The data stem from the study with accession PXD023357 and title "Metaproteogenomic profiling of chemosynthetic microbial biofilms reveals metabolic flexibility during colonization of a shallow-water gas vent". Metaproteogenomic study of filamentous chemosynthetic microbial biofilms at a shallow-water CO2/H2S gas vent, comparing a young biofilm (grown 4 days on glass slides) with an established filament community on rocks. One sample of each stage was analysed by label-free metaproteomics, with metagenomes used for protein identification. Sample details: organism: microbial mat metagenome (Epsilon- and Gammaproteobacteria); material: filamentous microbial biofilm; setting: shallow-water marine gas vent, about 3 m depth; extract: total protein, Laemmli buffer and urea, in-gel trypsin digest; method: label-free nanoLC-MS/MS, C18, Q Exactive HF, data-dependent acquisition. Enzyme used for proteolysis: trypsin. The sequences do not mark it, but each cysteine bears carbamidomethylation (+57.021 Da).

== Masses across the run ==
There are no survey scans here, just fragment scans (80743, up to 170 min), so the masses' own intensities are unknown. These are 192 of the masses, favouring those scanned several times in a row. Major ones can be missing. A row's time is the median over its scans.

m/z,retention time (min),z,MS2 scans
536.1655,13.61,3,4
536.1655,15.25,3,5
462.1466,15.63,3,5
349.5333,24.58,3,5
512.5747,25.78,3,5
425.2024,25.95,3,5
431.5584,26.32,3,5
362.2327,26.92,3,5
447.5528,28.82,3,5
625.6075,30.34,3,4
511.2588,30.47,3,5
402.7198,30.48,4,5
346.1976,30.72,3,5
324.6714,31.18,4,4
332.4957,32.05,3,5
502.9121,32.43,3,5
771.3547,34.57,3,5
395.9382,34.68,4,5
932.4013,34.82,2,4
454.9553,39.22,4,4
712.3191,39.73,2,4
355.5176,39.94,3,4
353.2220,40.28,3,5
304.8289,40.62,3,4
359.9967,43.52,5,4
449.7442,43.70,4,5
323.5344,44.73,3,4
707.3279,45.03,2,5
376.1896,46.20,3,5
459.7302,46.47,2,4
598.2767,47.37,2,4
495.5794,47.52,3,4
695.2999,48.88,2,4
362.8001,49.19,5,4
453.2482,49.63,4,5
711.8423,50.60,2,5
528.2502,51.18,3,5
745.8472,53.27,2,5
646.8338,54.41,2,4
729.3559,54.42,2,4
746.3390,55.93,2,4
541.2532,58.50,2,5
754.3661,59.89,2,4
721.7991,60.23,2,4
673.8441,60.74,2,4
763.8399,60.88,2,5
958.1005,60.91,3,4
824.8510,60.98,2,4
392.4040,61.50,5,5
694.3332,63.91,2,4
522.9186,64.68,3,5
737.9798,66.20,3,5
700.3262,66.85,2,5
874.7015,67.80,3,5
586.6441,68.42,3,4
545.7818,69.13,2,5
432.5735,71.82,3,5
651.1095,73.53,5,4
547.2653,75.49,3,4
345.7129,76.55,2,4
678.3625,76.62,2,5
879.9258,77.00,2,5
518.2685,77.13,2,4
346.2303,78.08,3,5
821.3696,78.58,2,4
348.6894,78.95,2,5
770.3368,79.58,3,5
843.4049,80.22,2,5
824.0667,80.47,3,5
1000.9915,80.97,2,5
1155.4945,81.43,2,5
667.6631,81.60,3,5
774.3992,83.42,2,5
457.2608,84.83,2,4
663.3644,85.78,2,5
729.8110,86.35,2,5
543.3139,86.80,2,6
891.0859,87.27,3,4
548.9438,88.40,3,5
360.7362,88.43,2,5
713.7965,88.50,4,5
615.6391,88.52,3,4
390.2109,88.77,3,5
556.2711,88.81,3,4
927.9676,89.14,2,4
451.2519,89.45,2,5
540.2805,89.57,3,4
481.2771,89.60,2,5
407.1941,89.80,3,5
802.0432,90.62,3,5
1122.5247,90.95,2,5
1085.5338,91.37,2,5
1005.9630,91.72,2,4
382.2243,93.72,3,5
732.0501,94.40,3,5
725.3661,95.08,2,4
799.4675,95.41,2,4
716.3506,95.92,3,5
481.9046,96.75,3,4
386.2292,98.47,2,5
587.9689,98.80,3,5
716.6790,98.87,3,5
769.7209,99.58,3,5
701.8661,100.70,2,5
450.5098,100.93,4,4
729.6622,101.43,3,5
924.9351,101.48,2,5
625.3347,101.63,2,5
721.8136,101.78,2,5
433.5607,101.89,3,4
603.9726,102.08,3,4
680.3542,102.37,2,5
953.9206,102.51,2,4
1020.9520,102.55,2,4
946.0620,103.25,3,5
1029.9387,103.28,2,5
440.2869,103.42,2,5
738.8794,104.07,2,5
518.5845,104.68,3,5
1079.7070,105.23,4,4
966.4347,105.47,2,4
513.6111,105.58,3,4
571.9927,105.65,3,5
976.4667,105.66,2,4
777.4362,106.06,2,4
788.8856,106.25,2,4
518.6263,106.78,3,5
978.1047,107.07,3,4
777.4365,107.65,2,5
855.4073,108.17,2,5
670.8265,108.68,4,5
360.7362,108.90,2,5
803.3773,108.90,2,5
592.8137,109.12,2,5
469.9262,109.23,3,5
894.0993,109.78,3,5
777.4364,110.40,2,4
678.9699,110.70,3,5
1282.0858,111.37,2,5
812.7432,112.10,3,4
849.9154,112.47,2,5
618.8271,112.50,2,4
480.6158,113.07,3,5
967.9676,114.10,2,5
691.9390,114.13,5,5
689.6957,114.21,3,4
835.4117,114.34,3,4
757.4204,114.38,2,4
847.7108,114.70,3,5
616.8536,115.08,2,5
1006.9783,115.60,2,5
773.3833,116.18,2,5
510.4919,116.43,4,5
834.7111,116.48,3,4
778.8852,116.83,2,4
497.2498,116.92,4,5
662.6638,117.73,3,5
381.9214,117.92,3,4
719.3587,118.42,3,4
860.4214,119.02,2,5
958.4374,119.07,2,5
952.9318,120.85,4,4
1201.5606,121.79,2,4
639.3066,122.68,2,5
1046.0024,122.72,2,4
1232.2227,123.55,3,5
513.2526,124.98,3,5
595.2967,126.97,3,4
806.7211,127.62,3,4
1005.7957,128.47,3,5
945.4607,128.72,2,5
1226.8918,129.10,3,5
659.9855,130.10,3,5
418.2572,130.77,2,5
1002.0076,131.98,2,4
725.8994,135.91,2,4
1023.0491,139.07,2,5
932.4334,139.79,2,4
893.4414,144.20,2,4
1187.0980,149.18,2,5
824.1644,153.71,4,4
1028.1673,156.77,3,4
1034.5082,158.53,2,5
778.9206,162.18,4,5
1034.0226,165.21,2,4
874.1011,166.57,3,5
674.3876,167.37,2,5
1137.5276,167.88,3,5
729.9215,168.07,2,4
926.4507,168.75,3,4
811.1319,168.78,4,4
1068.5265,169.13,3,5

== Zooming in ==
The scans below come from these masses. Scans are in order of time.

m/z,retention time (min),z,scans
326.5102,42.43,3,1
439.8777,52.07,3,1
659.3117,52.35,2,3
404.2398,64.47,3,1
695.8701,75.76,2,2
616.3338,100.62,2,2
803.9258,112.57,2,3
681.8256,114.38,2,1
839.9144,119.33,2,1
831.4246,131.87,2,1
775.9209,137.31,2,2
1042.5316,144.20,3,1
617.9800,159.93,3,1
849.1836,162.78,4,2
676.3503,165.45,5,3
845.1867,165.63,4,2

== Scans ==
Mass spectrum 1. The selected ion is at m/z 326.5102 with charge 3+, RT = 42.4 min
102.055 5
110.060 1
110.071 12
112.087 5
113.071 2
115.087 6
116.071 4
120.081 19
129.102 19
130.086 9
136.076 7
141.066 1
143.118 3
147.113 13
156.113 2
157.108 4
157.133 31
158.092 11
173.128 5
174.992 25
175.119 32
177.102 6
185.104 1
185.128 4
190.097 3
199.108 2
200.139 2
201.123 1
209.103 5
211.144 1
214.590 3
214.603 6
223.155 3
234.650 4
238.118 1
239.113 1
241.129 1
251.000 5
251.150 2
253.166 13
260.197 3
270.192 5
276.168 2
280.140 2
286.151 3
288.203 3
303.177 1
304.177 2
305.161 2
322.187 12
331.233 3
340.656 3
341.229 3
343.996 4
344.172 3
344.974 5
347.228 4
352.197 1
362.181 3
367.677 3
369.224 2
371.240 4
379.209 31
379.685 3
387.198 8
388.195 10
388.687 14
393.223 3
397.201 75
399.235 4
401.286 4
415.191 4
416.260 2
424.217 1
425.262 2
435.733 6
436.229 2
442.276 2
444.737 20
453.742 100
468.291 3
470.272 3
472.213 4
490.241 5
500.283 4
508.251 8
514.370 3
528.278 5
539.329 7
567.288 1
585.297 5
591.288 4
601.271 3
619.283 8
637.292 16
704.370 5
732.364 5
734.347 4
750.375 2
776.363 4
Best match: AIREDAFR, 0.99
Matched peaks: y(7)++ = 453.742, y(6)++ = 397.201, y(1)+ = 175.119, a(2)+ = 157.133, y(7)-H2O++ = 444.737, immonium F = 120.081, y(5)+ = 637.292, y(6)-NH3++ = 388.687, y(2)+ = 322.187, y(1)-NH3+ = 158.092, y(6)-H2O++ = 388.195, y(5)-H2O+ = 619.283, y(4)+ = 508.251, immonium R-NH3 = 112.087, immonium E = 102.055, internal IR = 270.192, b(5)+ = 585.297, y(4)-H2O+ = 490.241, b(2)+ = 185.128, y(6)-NH3+ = 776.363, internal IRE = 399.235, y(1)-H2O+ = 157.108, internal REDA = 472.213, y(3)+ = 393.223, b(4)+ = 470.272, b(3)+ = 341.229, internal RE = 286.151, a(4)+ = 442.276, y(2)-NH3+ = 305.161, y(2)-H2O+ = 304.177, b(5)-H2O+ = 567.288

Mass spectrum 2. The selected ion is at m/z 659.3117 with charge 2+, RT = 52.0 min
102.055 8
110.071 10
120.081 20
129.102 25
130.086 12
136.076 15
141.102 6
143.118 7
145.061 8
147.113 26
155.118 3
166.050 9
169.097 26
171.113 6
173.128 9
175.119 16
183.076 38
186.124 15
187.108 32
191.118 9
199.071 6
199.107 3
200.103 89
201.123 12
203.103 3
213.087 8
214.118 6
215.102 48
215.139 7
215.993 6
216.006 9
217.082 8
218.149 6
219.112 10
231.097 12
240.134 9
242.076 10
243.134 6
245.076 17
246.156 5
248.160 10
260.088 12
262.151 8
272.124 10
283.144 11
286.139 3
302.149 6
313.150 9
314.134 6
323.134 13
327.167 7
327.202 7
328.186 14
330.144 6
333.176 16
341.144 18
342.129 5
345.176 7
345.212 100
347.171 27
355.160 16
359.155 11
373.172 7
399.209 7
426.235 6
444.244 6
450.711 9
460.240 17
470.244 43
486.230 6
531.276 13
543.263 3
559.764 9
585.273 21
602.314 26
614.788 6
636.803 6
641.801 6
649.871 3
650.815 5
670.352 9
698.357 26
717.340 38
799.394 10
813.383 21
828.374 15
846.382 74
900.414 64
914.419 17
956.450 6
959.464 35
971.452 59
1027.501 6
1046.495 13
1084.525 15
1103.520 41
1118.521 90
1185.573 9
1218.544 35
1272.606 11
Best match: AQFASDLDAHSR, 0.99
Matched peaks: y(10)+ = 1118.521, b(2)+ = 200.103, y(8)+ = 900.414, y(9)+ = 971.452, y(4)+ = 470.244, b(2)-NH3+ = 183.076, b(3)+ = 347.171, y(6)+ = 698.357, y(7)+ = 813.383, y(5)+ = 585.273, immonium F = 120.081, y(1)+ = 175.119, immonium H = 110.071, y(10)++ = 559.764, y(8)++ = 450.711, y(2)+ = 262.151, y(3)+ = 399.209, y(11)-H2O++ = 614.788, b(3)-NH3+ = 330.144, y(9)++ = 486.230

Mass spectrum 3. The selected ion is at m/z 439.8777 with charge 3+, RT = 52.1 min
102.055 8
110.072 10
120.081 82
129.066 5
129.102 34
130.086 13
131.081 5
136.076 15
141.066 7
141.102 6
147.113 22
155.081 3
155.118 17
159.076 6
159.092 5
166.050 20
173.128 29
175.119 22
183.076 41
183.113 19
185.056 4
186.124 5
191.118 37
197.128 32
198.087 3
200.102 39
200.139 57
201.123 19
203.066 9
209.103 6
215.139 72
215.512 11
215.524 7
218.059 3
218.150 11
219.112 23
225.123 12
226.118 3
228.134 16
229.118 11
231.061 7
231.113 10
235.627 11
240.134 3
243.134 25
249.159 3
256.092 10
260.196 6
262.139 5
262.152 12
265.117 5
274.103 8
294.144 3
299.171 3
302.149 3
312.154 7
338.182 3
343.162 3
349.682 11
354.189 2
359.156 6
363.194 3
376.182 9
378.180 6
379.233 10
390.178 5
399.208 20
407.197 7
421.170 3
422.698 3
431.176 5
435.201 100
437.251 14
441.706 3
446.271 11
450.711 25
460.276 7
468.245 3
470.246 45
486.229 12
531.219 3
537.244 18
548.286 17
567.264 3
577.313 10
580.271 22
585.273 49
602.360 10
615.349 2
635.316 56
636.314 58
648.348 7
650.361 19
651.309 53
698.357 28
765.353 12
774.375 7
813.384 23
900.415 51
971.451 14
The same neutral mass as scan 2, in a different charge state and at about the same time. Shared peaks include scan 2's y(4)+, y(5)+, y(6)+, y(7)+, y(8)+, y(8)++, y(9)+ and y(9)++.
Best match: AQFASDLDAHSR, 0.99
Matched peaks: immonium F = 120.081, y(8)+ = 900.415, y(5)+ = 585.273, y(4)+ = 470.246, b(2)-NH3+ = 183.076, b(2)+ = 200.102, y(6)+ = 698.357, y(8)++ = 450.711, y(7)+ = 813.384, y(1)+ = 175.119, y(3)+ = 399.208, y(9)+ = 971.451, y(9)++ = 486.229, y(2)+ = 262.152, y(4)++ = 235.627, y(6)++ = 349.682, immonium H = 110.072, internal ASD-H2O = 256.092, internal ASD = 274.103, y(7)++ = 407.197, internal SDLD = 431.176, y(8)-H2O++ = 441.706, internal FASD = 421.170, y(5)-H2O+ = 567.264

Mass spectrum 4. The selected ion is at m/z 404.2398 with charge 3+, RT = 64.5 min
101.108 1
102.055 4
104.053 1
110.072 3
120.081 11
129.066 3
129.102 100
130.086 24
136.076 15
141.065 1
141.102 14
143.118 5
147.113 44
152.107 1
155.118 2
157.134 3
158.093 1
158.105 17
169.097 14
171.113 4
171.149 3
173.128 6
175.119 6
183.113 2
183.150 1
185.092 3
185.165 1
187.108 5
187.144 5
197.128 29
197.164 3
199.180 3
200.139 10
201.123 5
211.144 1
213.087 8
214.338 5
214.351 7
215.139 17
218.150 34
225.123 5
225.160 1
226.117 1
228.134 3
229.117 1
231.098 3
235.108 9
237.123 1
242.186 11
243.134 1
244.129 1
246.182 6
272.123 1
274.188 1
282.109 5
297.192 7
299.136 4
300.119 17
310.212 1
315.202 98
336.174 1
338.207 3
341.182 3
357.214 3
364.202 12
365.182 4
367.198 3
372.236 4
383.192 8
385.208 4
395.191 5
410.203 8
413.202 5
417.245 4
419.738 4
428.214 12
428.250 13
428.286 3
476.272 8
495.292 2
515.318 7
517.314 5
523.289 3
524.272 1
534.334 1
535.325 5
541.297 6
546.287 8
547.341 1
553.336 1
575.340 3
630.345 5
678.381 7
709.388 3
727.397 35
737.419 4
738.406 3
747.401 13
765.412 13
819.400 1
Best match: unassigned

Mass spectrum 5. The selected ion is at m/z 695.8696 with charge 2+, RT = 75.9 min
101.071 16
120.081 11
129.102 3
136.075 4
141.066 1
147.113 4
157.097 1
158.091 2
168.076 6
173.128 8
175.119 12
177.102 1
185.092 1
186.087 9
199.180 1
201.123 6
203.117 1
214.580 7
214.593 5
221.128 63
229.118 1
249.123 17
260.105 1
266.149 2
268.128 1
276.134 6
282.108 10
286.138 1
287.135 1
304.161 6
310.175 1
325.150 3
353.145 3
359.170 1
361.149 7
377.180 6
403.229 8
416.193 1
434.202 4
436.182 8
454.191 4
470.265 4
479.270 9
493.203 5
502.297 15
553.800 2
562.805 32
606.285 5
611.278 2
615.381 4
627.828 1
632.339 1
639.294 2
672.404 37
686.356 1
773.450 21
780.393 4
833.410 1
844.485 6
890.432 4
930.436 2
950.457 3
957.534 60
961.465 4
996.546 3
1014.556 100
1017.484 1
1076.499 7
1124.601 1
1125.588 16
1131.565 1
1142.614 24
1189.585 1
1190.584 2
Best match: unidentified
A peptide near this m/z would explain some peaks: SIIDAGNITESNR/2 at m/z 695.35, with y(1)+ = 175.119, b(2)+ = 201.123, y(5)+ = 606.285, y(7)+ = 833.410, y(8)+ = 890.432, y(9)+ = 961.465, y(10)+ = 1076.499, y(11)+ = 1189.585

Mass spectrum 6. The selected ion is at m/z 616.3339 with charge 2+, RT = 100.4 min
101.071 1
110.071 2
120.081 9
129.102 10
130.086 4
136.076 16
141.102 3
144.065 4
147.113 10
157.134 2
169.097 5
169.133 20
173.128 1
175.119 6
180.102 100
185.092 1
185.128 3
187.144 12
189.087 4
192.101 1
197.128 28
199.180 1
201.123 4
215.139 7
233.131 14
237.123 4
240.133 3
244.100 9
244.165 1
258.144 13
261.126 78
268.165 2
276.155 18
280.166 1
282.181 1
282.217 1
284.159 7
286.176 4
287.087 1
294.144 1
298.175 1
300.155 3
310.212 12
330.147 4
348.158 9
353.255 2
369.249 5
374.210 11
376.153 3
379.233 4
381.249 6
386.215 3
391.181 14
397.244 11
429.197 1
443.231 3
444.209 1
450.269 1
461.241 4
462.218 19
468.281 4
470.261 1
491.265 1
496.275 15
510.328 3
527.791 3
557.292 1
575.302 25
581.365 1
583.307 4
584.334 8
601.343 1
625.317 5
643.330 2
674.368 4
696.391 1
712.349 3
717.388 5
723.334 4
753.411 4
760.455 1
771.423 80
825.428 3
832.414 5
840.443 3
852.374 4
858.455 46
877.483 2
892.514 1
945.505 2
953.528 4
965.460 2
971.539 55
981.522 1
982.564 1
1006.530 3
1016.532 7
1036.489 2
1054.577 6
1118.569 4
Best match: IM[Oxidation]LSPVLAN[Deamidated]EK, 0.99
Matched peaks: y(7)+ = 771.423, b(2)+ = 261.126, y(9)+ = 971.539, y(8)+ = 858.455, b(2)-CH4SO+ = 197.128, y(5)+ = 575.302, y(4)+ = 462.218, y(2)+ = 276.155, internal PVLAN[Deamidated] = 496.275, y(3)+ = 391.181, a(2)+ = 233.131, y(2)-H2O+ = 258.144, b(3)-CH4SO+ = 310.212, b(3)+ = 374.210, b(4)-CH4SO+ = 397.244, y(1)-H2O+ = 129.102, y(1)+ = 147.113, internal M[Oxidation]LS = 348.158, precursor-CH4SO++ = 584.334, internal SPV = 284.159, y(10)-CH4SO+ = 1054.577, internal PVLA = 381.249, internal PVLAN[Deamidated]E = 625.317, y(9)-H2O+ = 953.528, internal LS = 201.123, y(10)+ = 1118.569, b(4)+ = 461.241, y(1)-NH3+ = 130.086, y(7)-H2O+ = 753.411, y(6)+ = 674.368, internal M[Oxidation]LS-H2O = 330.147, internal LAN[Deamidated] = 300.155, y(7)++ = 386.215, b(4)-H2O+ = 443.231, internal LA = 185.128, y(8)-H2O+ = 840.443, internal LA-CO = 157.134, internal LSP = 298.175, internal LS-CO = 173.128, internal LAN[Deamidated]E = 429.197, b(9)-CH4SO+ = 892.514, internal SP = 185.092, y(5)-H2O+ = 557.292, internal LSP-H2O = 280.166, y(4)-H2O+ = 444.209

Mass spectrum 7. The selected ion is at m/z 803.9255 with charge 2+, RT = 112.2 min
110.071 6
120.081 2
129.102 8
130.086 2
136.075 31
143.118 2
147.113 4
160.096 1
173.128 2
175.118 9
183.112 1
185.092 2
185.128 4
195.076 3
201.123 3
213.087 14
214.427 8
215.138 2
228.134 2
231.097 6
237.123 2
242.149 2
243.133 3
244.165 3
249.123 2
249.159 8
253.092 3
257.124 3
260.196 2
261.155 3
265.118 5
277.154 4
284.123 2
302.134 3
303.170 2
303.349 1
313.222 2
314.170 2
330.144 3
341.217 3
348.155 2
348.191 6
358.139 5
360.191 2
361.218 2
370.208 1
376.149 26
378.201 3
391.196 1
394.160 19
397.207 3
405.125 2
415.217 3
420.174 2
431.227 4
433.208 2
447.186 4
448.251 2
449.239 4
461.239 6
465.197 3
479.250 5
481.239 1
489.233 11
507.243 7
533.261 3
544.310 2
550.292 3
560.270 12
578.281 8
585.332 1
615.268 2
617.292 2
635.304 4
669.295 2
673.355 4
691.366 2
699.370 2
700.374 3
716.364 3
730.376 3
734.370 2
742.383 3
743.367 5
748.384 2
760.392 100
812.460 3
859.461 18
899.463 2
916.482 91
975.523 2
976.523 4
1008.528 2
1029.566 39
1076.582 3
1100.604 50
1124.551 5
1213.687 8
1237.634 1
Best match: ETYIALGVPTNSTAR[Methyl], 0.35; or none of these, 0.65
Matched peaks: y(7)+ = 760.392, y(9)+ = 916.482, y(11)+ = 1100.604, y(10)+ = 1029.566, immonium Y = 136.075, b(3)-H2O+ = 376.149, b(3)+ = 394.160, y(8)+ = 859.461, b(2)-H2O+ = 213.087, b(5)-H2O+ = 560.270, b(4)-H2O+ = 489.233, y(12)+ = 1213.687, internal YI-CO = 249.159, b(5)+ = 578.281, b(4)+ = 507.243, internal YIA = 348.191, b(2)+ = 231.097, internal TY = 265.118, y(7)-NH3+ = 743.367, a(4)+ = 479.250, internal IA = 185.128, internal YI = 277.154, internal TYIA = 449.239, y(4)-NH3+ = 431.227, b(6)-H2O+ = 673.355, b(7)-H2O+ = 730.376, internal TYI = 378.201, y(7)-H2O+ = 742.383, internal ALGV = 341.217, y(9)-NH3+ = 899.463, internal TYI-H2O = 360.191, b(7)+ = 748.384, internal TY-CO = 237.123, internal ALG = 242.149, y(4)+ = 448.251, y(3)+ = 361.218, b(6)+ = 691.366

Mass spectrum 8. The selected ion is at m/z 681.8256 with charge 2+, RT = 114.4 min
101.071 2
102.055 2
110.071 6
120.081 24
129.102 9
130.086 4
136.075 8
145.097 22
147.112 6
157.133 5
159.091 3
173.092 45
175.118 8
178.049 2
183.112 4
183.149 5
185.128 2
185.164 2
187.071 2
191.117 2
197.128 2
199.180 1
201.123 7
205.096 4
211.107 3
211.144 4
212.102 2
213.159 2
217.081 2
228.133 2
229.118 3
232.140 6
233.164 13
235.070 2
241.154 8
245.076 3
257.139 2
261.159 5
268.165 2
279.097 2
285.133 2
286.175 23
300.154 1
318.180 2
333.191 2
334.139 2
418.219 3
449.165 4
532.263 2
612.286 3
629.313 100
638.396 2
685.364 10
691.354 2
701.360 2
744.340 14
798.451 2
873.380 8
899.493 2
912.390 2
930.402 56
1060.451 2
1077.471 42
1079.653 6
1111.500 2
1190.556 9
Best match: TALFGEDPNWGR, 0.99
Matched peaks: y(5)+ = 629.313, y(8)+ = 930.402, b(2)+ = 173.092, y(9)+ = 1077.471, immonium F = 120.081, b(3)+ = 286.175, a(2)+ = 145.097, y(6)+ = 744.340, internal LF-CO = 233.164, y(10)+ = 1190.556, y(1)+ = 175.118, y(7)+ = 873.380, y(2)+ = 232.140, internal LF = 261.159, internal AL-CO = 157.133, internal FGED = 449.165, internal FG = 205.096, immonium W = 159.091, y(5)-NH3+ = 612.286, y(3)+ = 418.219, internal ED = 245.076, b(3)-H2O+ = 268.165, internal GE = 187.071, internal FGE = 334.139, internal AL = 185.128, y(9)-NH3+ = 1060.451, internal PN = 212.102, immonium E = 102.055, internal LFG = 318.180, internal ED-CO = 217.081, y(8)-H2O+ = 912.390, y(4)+ = 532.263

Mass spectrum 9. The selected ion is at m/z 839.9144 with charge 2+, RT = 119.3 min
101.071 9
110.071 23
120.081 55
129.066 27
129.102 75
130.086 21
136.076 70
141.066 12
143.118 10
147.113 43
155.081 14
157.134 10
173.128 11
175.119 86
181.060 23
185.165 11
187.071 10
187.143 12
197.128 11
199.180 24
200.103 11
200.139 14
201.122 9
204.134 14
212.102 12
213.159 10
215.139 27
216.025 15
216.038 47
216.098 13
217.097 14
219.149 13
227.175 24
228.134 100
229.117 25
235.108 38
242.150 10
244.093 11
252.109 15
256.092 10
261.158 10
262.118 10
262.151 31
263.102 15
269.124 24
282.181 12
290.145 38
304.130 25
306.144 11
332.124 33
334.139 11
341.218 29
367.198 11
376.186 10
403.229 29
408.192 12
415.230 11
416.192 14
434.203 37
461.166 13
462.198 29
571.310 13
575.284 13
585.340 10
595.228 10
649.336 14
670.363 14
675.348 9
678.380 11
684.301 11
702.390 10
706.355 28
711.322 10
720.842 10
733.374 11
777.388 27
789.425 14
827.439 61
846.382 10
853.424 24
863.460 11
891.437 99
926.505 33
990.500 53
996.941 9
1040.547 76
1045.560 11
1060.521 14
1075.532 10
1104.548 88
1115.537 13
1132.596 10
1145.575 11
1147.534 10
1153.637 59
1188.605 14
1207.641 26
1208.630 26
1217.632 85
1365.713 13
Best match: AGAN[Deamidated]FLNVNQM[Oxidation]VIDR, 0.98
Matched peaks: y(7)+ = 891.437, y(9)+ = 1104.548, y(1)+ = 175.119, y(10)+ = 1217.632, y(9)-CH4SO+ = 1040.547, y(7)-CH4SO+ = 827.439, y(10)-CH4SO+ = 1153.637, immonium F = 120.081, y(8)+ = 990.500, y(2)+ = 290.145, a(5)+ = 434.203, y(8)-CH4SO+ = 926.505, b(5)+ = 462.198, y(3)+ = 403.229, y(6)+ = 777.388, b(2)+ = 129.066, y(5)+ = 649.336, b(6)+ = 575.284, internal GAN[Deamidated] = 244.093, internal AN[Deamidated]F = 334.139, b(3)+ = 200.103, internal N[Deamidated]FL = 376.186, a(2)+ = 101.071

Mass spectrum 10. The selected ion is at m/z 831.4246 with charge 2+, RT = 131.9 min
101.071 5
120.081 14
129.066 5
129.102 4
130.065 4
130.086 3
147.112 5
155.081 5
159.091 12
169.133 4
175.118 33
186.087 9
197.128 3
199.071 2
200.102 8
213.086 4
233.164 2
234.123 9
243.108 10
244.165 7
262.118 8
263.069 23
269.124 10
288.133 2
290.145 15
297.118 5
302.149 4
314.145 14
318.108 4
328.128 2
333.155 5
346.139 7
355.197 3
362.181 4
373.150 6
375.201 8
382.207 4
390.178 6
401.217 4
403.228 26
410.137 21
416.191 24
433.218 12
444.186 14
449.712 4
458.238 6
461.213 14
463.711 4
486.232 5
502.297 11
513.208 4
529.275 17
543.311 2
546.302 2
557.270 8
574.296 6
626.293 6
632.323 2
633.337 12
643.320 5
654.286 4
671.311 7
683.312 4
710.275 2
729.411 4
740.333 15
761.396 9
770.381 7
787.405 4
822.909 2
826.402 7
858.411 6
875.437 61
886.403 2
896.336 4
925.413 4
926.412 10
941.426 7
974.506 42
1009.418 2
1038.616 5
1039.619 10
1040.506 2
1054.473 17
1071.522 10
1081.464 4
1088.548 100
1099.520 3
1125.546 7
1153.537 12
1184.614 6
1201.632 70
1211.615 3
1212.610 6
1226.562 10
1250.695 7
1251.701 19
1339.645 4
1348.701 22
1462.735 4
Against scan 9, the neutral mass is about 16.98 Da lighter. The peaks in common include scan 9's b(2)+, b(3)+, y(1)+, y(2)+ and y(3)+.
Best match: AGANFLNVNQMVIDR, 0.99
Matched peaks: y(9)+ = 1088.548, y(10)+ = 1201.632, y(7)+ = 875.437, y(8)+ = 974.506, y(1)+ = 175.118, y(3)+ = 403.228, y(11)+ = 1348.701, y(2)+ = 290.145, immonium F = 120.081, b(4)+ = 314.145, b(5)-NH3+ = 444.186, b(5)+ = 461.213, y(5)+ = 633.337, a(5)+ = 433.218, y(4)+ = 502.297, internal NQ = 243.108, y(9)-NH3+ = 1071.522, internal NF-CO = 234.123, y(6)+ = 761.396, internal AN = 186.087, b(6)-NH3+ = 557.270, internal NF = 262.118, internal NFL = 375.201, b(3)+ = 200.102, b(7)-NH3+ = 671.311, b(8)-NH3+ = 770.381, y(10)-NH3+ = 1184.614, y(7)-NH3+ = 858.411, internal GANF = 390.178, b(6)+ = 574.296, internal ANF = 333.155, a(2)+ = 101.071, b(2)+ = 129.066, b(4)-NH3+ = 297.118, b(8)+ = 787.405, y(12)+ = 1462.735, precursor-NH3++ = 822.909, a(6)+ = 546.302
Likely interfering peptide: M[Oxidation]DFPDPVISVAVEPK/2 at m/z 830.42, with y(1)+ = 147.112, y(2)+ = 244.165, b(2)+ = 263.069, b(3)+ = 410.137, y(5)+ = 543.311, y(7)+ = 729.411, y(10)+ = 1038.616, y(12)+ = 1250.695

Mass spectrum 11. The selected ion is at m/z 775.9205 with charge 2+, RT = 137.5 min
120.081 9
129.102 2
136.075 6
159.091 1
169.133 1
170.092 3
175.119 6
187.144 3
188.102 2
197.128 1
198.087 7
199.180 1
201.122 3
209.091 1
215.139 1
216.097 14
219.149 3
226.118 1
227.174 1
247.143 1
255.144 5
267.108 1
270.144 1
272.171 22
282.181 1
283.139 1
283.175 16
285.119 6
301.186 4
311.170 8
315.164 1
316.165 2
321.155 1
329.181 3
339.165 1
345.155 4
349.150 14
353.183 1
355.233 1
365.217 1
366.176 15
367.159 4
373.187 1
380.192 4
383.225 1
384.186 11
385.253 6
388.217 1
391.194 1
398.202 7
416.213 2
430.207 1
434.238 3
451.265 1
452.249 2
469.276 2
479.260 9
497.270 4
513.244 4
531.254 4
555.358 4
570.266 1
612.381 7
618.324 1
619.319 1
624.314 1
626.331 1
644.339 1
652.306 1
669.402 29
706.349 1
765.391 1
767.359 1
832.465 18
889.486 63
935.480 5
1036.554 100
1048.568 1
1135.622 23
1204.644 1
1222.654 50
Best match: GGTISVFGYGGGIIPR, 0.99
Matched peaks: y(10)+ = 1036.554, y(9)+ = 889.486, y(12)+ = 1222.654, y(7)+ = 669.402, y(11)+ = 1135.622, y(2)+ = 272.171, y(8)+ = 832.465, b(3)+ = 216.097, immonium F = 120.081, b(4)-H2O+ = 311.170, b(3)-H2O+ = 198.087, y(6)+ = 612.381, b(5)-H2O+ = 398.202, y(3)+ = 385.253, y(1)+ = 175.119, immonium Y = 136.075, y(2)-NH3+ = 255.144, y(5)+ = 555.358, b(6)-H2O+ = 497.270, a(4)+ = 301.186, internal TI-CO = 187.144, b(4)+ = 329.181, internal VF-CO = 219.149, internal IS = 201.122, b(5)+ = 416.213, a(3)+ = 188.102, b(7)-H2O+ = 644.339, internal SVFG = 391.194, internal II = 227.174, internal VF = 247.143, internal II-CO = 199.180, y(12)-H2O+ = 1204.644, a(5)+ = 388.217, internal TI = 215.139, internal TI-H2O = 197.128

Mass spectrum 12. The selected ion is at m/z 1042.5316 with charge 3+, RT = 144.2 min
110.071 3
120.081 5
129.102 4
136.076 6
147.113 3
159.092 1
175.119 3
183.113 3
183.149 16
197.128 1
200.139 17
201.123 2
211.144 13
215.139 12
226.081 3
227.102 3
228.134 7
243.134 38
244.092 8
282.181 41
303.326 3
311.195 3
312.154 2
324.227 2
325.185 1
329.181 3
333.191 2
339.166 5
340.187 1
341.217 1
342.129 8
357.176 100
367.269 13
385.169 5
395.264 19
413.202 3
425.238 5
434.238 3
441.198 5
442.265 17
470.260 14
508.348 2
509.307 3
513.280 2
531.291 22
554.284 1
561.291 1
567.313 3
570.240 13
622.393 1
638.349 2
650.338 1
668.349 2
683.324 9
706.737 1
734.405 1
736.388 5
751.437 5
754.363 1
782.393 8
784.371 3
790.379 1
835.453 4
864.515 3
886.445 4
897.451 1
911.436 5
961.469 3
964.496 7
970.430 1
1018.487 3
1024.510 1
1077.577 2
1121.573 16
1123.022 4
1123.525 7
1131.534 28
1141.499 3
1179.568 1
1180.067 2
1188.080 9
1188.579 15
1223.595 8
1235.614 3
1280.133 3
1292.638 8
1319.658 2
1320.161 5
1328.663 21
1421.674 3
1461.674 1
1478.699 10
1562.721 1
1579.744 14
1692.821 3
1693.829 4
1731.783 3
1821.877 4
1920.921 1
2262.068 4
Best match: VE[Methyl]NLPIALPEDVEITGEGNPLENHPTWK, 0.90
Matched peaks: b(3)+ = 357.176, internal PIA = 282.181, b(2)+ = 243.134, y(20)++ = 1131.534, y(4)+ = 531.291, y(24)++ = 1328.663, internal LPIA = 395.264, a(4)+ = 442.265, internal NL-CO = 200.139, y(9)+ = 1121.573, internal LP-CO = 183.149, y(21)++ iso1 = 1188.579, b(4)+ = 470.260, y(14)+ = 1579.744, internal LP = 211.144, internal PEDVE = 570.240, a(2)+ = 215.139, y(13)+ = 1478.699, internal PEDVEI = 683.324, y(21)++ = 1188.080, y(11)+ = 1292.638, internal EN = 244.092, internal PED = 342.129, y(22)++ = 1223.595, y(6)+ = 782.393, y(20)-NH3++ iso1 = 1123.525, internal NL = 228.134, y(7)+ = 911.436, internal PEDV = 441.198, b(3)-H2O+ = 339.166, b(7)+ = 751.437, y(24)-NH3++ = 1320.161, y(16)+ = 1821.877, y(20)-NH3++ = 1123.022, y(20)+ = 2262.068, y(15)+ iso1 = 1693.829, y(1)-H2O+ = 129.102, internal EN-H2O = 226.081, y(12)+ = 1421.674, b(8)+ = 864.515, y(15)+ = 1692.821, y(10)+ = 1235.614, a(3)+ = 329.181, y(3)+ = 434.238, y(1)+ = 147.113, y(23)++ = 1280.133, b(5)+ = 567.313, internal PE = 227.102, immonium H = 110.071, y(18)++ = 1018.487, y(5)+ = 668.349, internal LPI = 324.227, y(24)-H2O++ = 1319.658, y(21)-NH3++ iso1 = 1180.067, y(4)-H2O+ = 513.280, y(2)+ = 333.191, y(5)-H2O+ = 650.338, y(21)-NH3++ = 1179.568, internal NLP = 325.185, immonium W = 159.092, y(8)+ = 1024.510, y(9)++ = 561.291, b(7)-NH3+ = 734.405, y(13)-NH3+ = 1461.674, y(14)-NH3+ = 1562.721, internal LPE = 340.187, y(14)++ = 790.379

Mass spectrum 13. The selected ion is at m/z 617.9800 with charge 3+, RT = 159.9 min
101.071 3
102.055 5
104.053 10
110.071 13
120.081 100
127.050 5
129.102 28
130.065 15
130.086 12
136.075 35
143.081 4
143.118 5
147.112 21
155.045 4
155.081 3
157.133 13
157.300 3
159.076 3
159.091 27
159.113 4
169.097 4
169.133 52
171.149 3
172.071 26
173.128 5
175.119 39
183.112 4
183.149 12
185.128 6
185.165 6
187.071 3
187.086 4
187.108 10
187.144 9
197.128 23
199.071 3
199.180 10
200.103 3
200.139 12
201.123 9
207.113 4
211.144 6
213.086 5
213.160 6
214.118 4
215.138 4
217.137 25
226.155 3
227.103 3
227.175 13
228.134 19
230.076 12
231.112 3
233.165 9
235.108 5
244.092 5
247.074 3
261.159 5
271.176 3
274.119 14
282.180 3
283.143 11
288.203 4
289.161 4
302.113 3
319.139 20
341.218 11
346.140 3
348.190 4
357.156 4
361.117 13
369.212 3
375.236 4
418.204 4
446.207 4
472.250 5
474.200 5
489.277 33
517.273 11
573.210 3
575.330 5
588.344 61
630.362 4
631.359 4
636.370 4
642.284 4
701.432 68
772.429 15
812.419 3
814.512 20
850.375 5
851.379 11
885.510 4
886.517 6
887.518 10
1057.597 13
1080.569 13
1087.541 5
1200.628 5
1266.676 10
Best match: GNFMGTWDQIIVNSLR with an M+1 precursor, 0.99
Matched peaks: immonium F = 120.081, y(6)+ = 701.432, y(5)+ = 588.344, y(1)+ = 175.119, y(4)+ = 489.277, immonium W = 159.091, b(2)+ = 172.071, b(3)+ = 319.139, y(7)+ = 814.512, y(9)+ = 1057.597, immonium M = 104.053, y(4)-NH3+ = 472.250, b(2)-NH3+ = 155.045, y(2)+ = 288.203, y(3)+ = 375.236, b(3)-NH3+ = 302.113, immonium Q = 101.071, y(2)-NH3+ = 271.176

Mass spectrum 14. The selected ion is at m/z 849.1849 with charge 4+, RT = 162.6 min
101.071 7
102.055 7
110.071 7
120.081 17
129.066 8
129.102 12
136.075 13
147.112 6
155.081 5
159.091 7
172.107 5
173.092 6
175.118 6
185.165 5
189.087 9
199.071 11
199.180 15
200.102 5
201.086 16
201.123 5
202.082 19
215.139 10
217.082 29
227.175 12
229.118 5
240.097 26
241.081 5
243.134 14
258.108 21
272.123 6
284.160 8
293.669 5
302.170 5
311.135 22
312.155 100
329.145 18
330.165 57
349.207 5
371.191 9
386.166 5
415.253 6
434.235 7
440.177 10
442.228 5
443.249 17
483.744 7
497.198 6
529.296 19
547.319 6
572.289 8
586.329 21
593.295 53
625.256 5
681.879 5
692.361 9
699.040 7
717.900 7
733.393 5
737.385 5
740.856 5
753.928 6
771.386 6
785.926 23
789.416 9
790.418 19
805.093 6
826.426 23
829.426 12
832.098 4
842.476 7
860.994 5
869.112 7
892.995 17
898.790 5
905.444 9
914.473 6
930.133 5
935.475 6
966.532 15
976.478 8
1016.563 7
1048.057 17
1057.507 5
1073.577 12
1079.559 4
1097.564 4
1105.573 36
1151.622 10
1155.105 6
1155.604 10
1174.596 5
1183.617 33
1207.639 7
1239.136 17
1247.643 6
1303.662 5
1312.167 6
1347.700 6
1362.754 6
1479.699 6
Best match: DTLIEQAEQGVDYFTIHAGLLLHHVPM[Oxidation]TTK, 0.99
Matched peaks: b(3)-H2O+ = 312.155, b(3)+ = 330.165, y(5)+ = 593.295, y(19)++ = 1105.573, y(21)++ = 1183.617, b(2)+ = 217.082, internal EQ-H2O = 240.097, y(14)++ = 785.926, internal EQA-H2O = 311.135, internal EQ = 258.108, y(5)-CH4SO+ = 529.296, internal EQA = 329.145, b(4)+ = 443.249, y(22)-NH3++ = 1239.136, y(18)++ = 1048.057, immonium F = 120.081, y(16)++ = 892.995, internal AE = 201.086, y(17)++ = 966.532, internal LI-CO = 199.180, internal IE = 243.134, immonium Y = 136.075, internal LI = 227.175, y(7)+ = 829.426, y(1)-H2O+ = 129.102, y(19)-CH4SO++ = 1073.577, b(2)-H2O+ = 199.071, internal TL = 215.139, y(21)-CH4SO++ = 1151.622, y(20)++ iso1 = 1155.604, y(21)+++ = 789.416, a(2)+ = 189.087, y(6)+ = 692.361, internal IEQ = 371.191, internal AG = 129.066, b(5)+ = 572.289, y(18)+++ = 699.040, immonium E = 102.055, y(8)++ = 483.744, immonium H = 110.071, y(15)++ = 842.476, immonium Q = 101.071, internal GVD = 272.123, y(23)++ = 1312.167, y(20)++ = 1155.105, y(14)-CH4SO++ = 753.928, b(7)+ = 771.386, y(1)+ = 147.112, internal AE-CO = 173.092, y(12)+ = 1362.754, a(4)+ = 415.253, y(22)++ = 1247.643, a(3)+ = 302.170, y(19)+++ = 737.385, y(24)+++ = 898.790, y(12)++ = 681.879, internal QA = 200.102, internal AEQG = 386.166, y(23)-NH3++ = 1303.662, internal QA-CO = 172.107, y(16)-CH4SO++ = 860.994, y(3)+ = 349.207, internal IEQA = 442.228, y(9)+ = 1079.559, y(22)+++ = 832.098

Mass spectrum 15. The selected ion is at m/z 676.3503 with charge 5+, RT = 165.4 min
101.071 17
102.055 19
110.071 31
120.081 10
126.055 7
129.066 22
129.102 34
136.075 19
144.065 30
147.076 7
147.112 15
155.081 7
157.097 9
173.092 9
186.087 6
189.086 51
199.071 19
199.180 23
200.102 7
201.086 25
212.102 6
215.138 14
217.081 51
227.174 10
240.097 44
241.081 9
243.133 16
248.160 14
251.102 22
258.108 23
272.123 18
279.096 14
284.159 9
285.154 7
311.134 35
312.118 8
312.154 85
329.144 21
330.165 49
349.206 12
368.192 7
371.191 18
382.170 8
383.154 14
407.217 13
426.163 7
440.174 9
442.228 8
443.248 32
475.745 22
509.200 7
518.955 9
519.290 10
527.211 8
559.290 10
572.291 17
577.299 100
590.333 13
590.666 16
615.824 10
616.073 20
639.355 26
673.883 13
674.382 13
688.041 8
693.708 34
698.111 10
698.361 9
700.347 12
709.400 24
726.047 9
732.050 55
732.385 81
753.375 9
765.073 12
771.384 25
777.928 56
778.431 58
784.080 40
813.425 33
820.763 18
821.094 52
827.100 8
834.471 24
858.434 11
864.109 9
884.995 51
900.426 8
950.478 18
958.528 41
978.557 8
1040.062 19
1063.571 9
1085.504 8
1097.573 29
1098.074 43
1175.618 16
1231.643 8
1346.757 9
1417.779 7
Compared with scan 14, this peptide measures about 16.00 Da lighter. Shared peaks include that scan's b(2)+, b(3)+, b(4)+, b(5)+, b(7)+, y(1)+ and y(3)+. Shifted by that mass, divided by the ion's charge: scan 14's y(5)+ to 577.299, y(7)+ to 813.425, y(8)++ to 475.745, y(9)+ to 1063.571, y(12)+ to 1346.757.
Best match: DTLIEQAEQGVDYFTIHAGLLLHHVPMTTK, 0.99
Matched peaks: y(5)+ = 577.299, b(3)-H2O+ = 312.154, y(19)+++ iso1 = 732.385, y(14)++ iso1 = 778.431, y(14)++ = 777.928, y(19)+++ = 732.050, y(16)++ = 884.995, b(2)+ = 217.081, a(2)+ = 189.086, b(3)+ = 330.165, internal EQ-H2O = 240.097, y(19)++ iso1 = 1098.074, y(17)++ = 958.528, y(21)+++ = 784.080, internal EQA-H2O = 311.134, y(18)+++ = 693.708, y(1)-H2O+ = 129.102, y(7)+ = 813.425, b(4)+ = 443.248, immonium H = 110.071, y(19)++ = 1097.573, y(17)+++ = 639.355, internal AE = 201.086, b(7)+ = 771.384, y(13)++ = 709.400, y(15)++ = 834.471, internal LI-CO = 199.180, internal EQ = 258.108, internal AG = 129.066, y(8)++ = 475.745, internal DY-CO = 251.102, internal EQA = 329.144, immonium E = 102.055, b(2)-H2O+ = 199.071, immonium Y = 136.075, y(18)++ = 1040.062, internal IEQ = 371.191, internal GVD = 272.123, y(8)+ = 950.478, immonium Q = 101.071, b(5)+ = 572.291, internal IE = 243.133, y(16)+++ iso1 = 590.666, y(21)++ = 1175.618, y(1)+ = 147.112, internal DY = 279.096, y(2)+ = 248.160, internal TL = 215.138, y(12)++ iso1 = 674.382, y(12)++ = 673.883, y(7)++ = 407.217, y(16)+++ = 590.333, y(3)+ = 349.206, y(20)+++ = 765.073, b(6)+ = 700.347, y(14)+++ iso1 = 519.290, internal LI = 227.174, y(5)-H2O+ = 559.290, immonium F = 120.081, y(14)+++ = 518.955, y(9)+ = 1063.571, y(12)+ = 1346.757, internal AE-CO = 173.092, internal GV = 157.097, b(7)-H2O+ = 753.375, internal IEQA = 442.228, b(8)+ = 900.426, b(10)+ = 1085.504, internal DYFT = 527.211, internal QGV = 285.154, internal QA = 200.102, internal DYF = 426.163, internal QG = 186.087

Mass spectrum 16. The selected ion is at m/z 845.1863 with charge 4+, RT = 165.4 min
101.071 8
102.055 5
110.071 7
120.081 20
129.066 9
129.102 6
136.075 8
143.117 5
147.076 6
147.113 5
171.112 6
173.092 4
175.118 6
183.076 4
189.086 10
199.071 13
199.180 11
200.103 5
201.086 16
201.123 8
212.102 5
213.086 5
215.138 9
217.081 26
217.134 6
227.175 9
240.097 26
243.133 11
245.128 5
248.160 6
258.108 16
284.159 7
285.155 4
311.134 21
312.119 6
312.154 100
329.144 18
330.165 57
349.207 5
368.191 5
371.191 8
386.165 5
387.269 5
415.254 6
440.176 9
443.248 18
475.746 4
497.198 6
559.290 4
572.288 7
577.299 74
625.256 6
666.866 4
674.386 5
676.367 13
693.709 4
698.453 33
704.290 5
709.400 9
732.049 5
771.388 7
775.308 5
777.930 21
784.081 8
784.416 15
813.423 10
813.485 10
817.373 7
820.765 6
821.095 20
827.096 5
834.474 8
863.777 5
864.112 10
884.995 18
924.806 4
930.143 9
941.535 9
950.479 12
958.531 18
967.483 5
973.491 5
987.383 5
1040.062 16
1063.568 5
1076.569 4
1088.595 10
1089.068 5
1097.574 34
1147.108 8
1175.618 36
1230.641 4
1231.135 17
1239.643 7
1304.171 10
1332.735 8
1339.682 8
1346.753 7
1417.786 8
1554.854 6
The same neutral mass as scan 15, at another charge and at about the same time. The peaks in common include scan 15's y(16)++, y(17)++, y(18)++, y(18)+++, y(19)++, y(19)+++, y(21)++ and y(21)+++.
Best match: DTLIEQAEQGVDYFTIHAGLLLHHVPMTTK, 0.99
Matched peaks: b(3)-H2O+ = 312.154, y(5)+ = 577.299, b(3)+ = 330.165, y(21)++ = 1175.618, y(19)++ = 1097.574, internal EQ-H2O = 240.097, b(2)+ = 217.081, y(14)++ = 777.930, internal EQA-H2O = 311.134, immonium F = 120.081, y(17)++ = 958.531, internal EQA = 329.144, b(4)+ = 443.248, y(16)++ = 884.995, y(22)-NH3++ = 1231.135, internal EQ = 258.108, internal AE = 201.086, y(18)++ = 1040.062, y(21)+++ iso1 = 784.416, b(2)-H2O+ = 199.071, y(6)+ = 676.367, y(8)+ = 950.479, internal LI-CO = 199.180, internal IE = 243.133, y(7)+ = 813.423, y(23)++ = 1304.171, a(2)+ = 189.086, internal AG = 129.066, internal LI = 227.175, y(13)++ = 709.400, internal TL = 215.138, y(24)++ = 1339.682, y(15)++ = 834.474, immonium Y = 136.075, y(21)+++ = 784.081, y(13)+ = 1417.786, y(20)++ = 1147.108, immonium Q = 101.071, internal IEQ = 371.191, b(5)+ = 572.288, y(12)+ = 1346.753, b(7)+ = 771.388, y(22)++ = 1239.643, immonium H = 110.071, y(14)+ = 1554.854, y(1)-H2O+ = 129.102, a(4)+ = 415.254, y(2)+ = 248.160, internal GL = 171.112, y(19)+++ = 732.049, y(3)+ = 349.207, y(1)+ = 147.113, internal QA = 200.103, y(19)-NH3++ = 1089.068, internal GL-CO = 143.117, internal AEQG = 386.165, y(9)+ = 1063.568, immonium E = 102.055, y(5)-H2O+ = 559.290, y(8)++ = 475.746, internal AE-H2O = 183.076, internal QGV = 285.155, internal AE-CO = 173.092, y(22)-H2O++ = 1230.641, y(18)+++ = 693.709

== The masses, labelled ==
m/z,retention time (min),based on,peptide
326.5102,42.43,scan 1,AIREDAFR
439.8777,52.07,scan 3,AQFASDLDAHSR
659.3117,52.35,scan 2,AQFASDLDAHSR
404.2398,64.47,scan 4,no label
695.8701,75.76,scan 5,no label
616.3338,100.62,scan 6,IM[Oxidation]LSPVLAN[Deamidated]EK
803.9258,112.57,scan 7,ETYIALGVPTNSTAR[Methyl] (only a guess)
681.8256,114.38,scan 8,TALFGEDPNWGR
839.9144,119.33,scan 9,AGAN[Deamidated]FLNVNQM[Oxidation]VIDR
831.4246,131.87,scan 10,AGANFLNVNQMVIDR
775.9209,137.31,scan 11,GGTISVFGYGGGIIPR
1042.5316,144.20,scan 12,VE[Methyl]NLPIALPEDVEITGEGNPLENHPTWK
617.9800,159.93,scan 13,GNFMGTWDQIIVNSLR with an M+1 precursor
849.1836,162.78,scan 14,DTLIEQAEQGVDYFTIHAGLLLHHVPM[Oxidation]TTK
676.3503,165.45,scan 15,DTLIEQAEQGVDYFTIHAGLLLHHVPMTTK
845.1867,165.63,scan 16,DTLIEQAEQGVDYFTIHAGLLLHHVPMTTK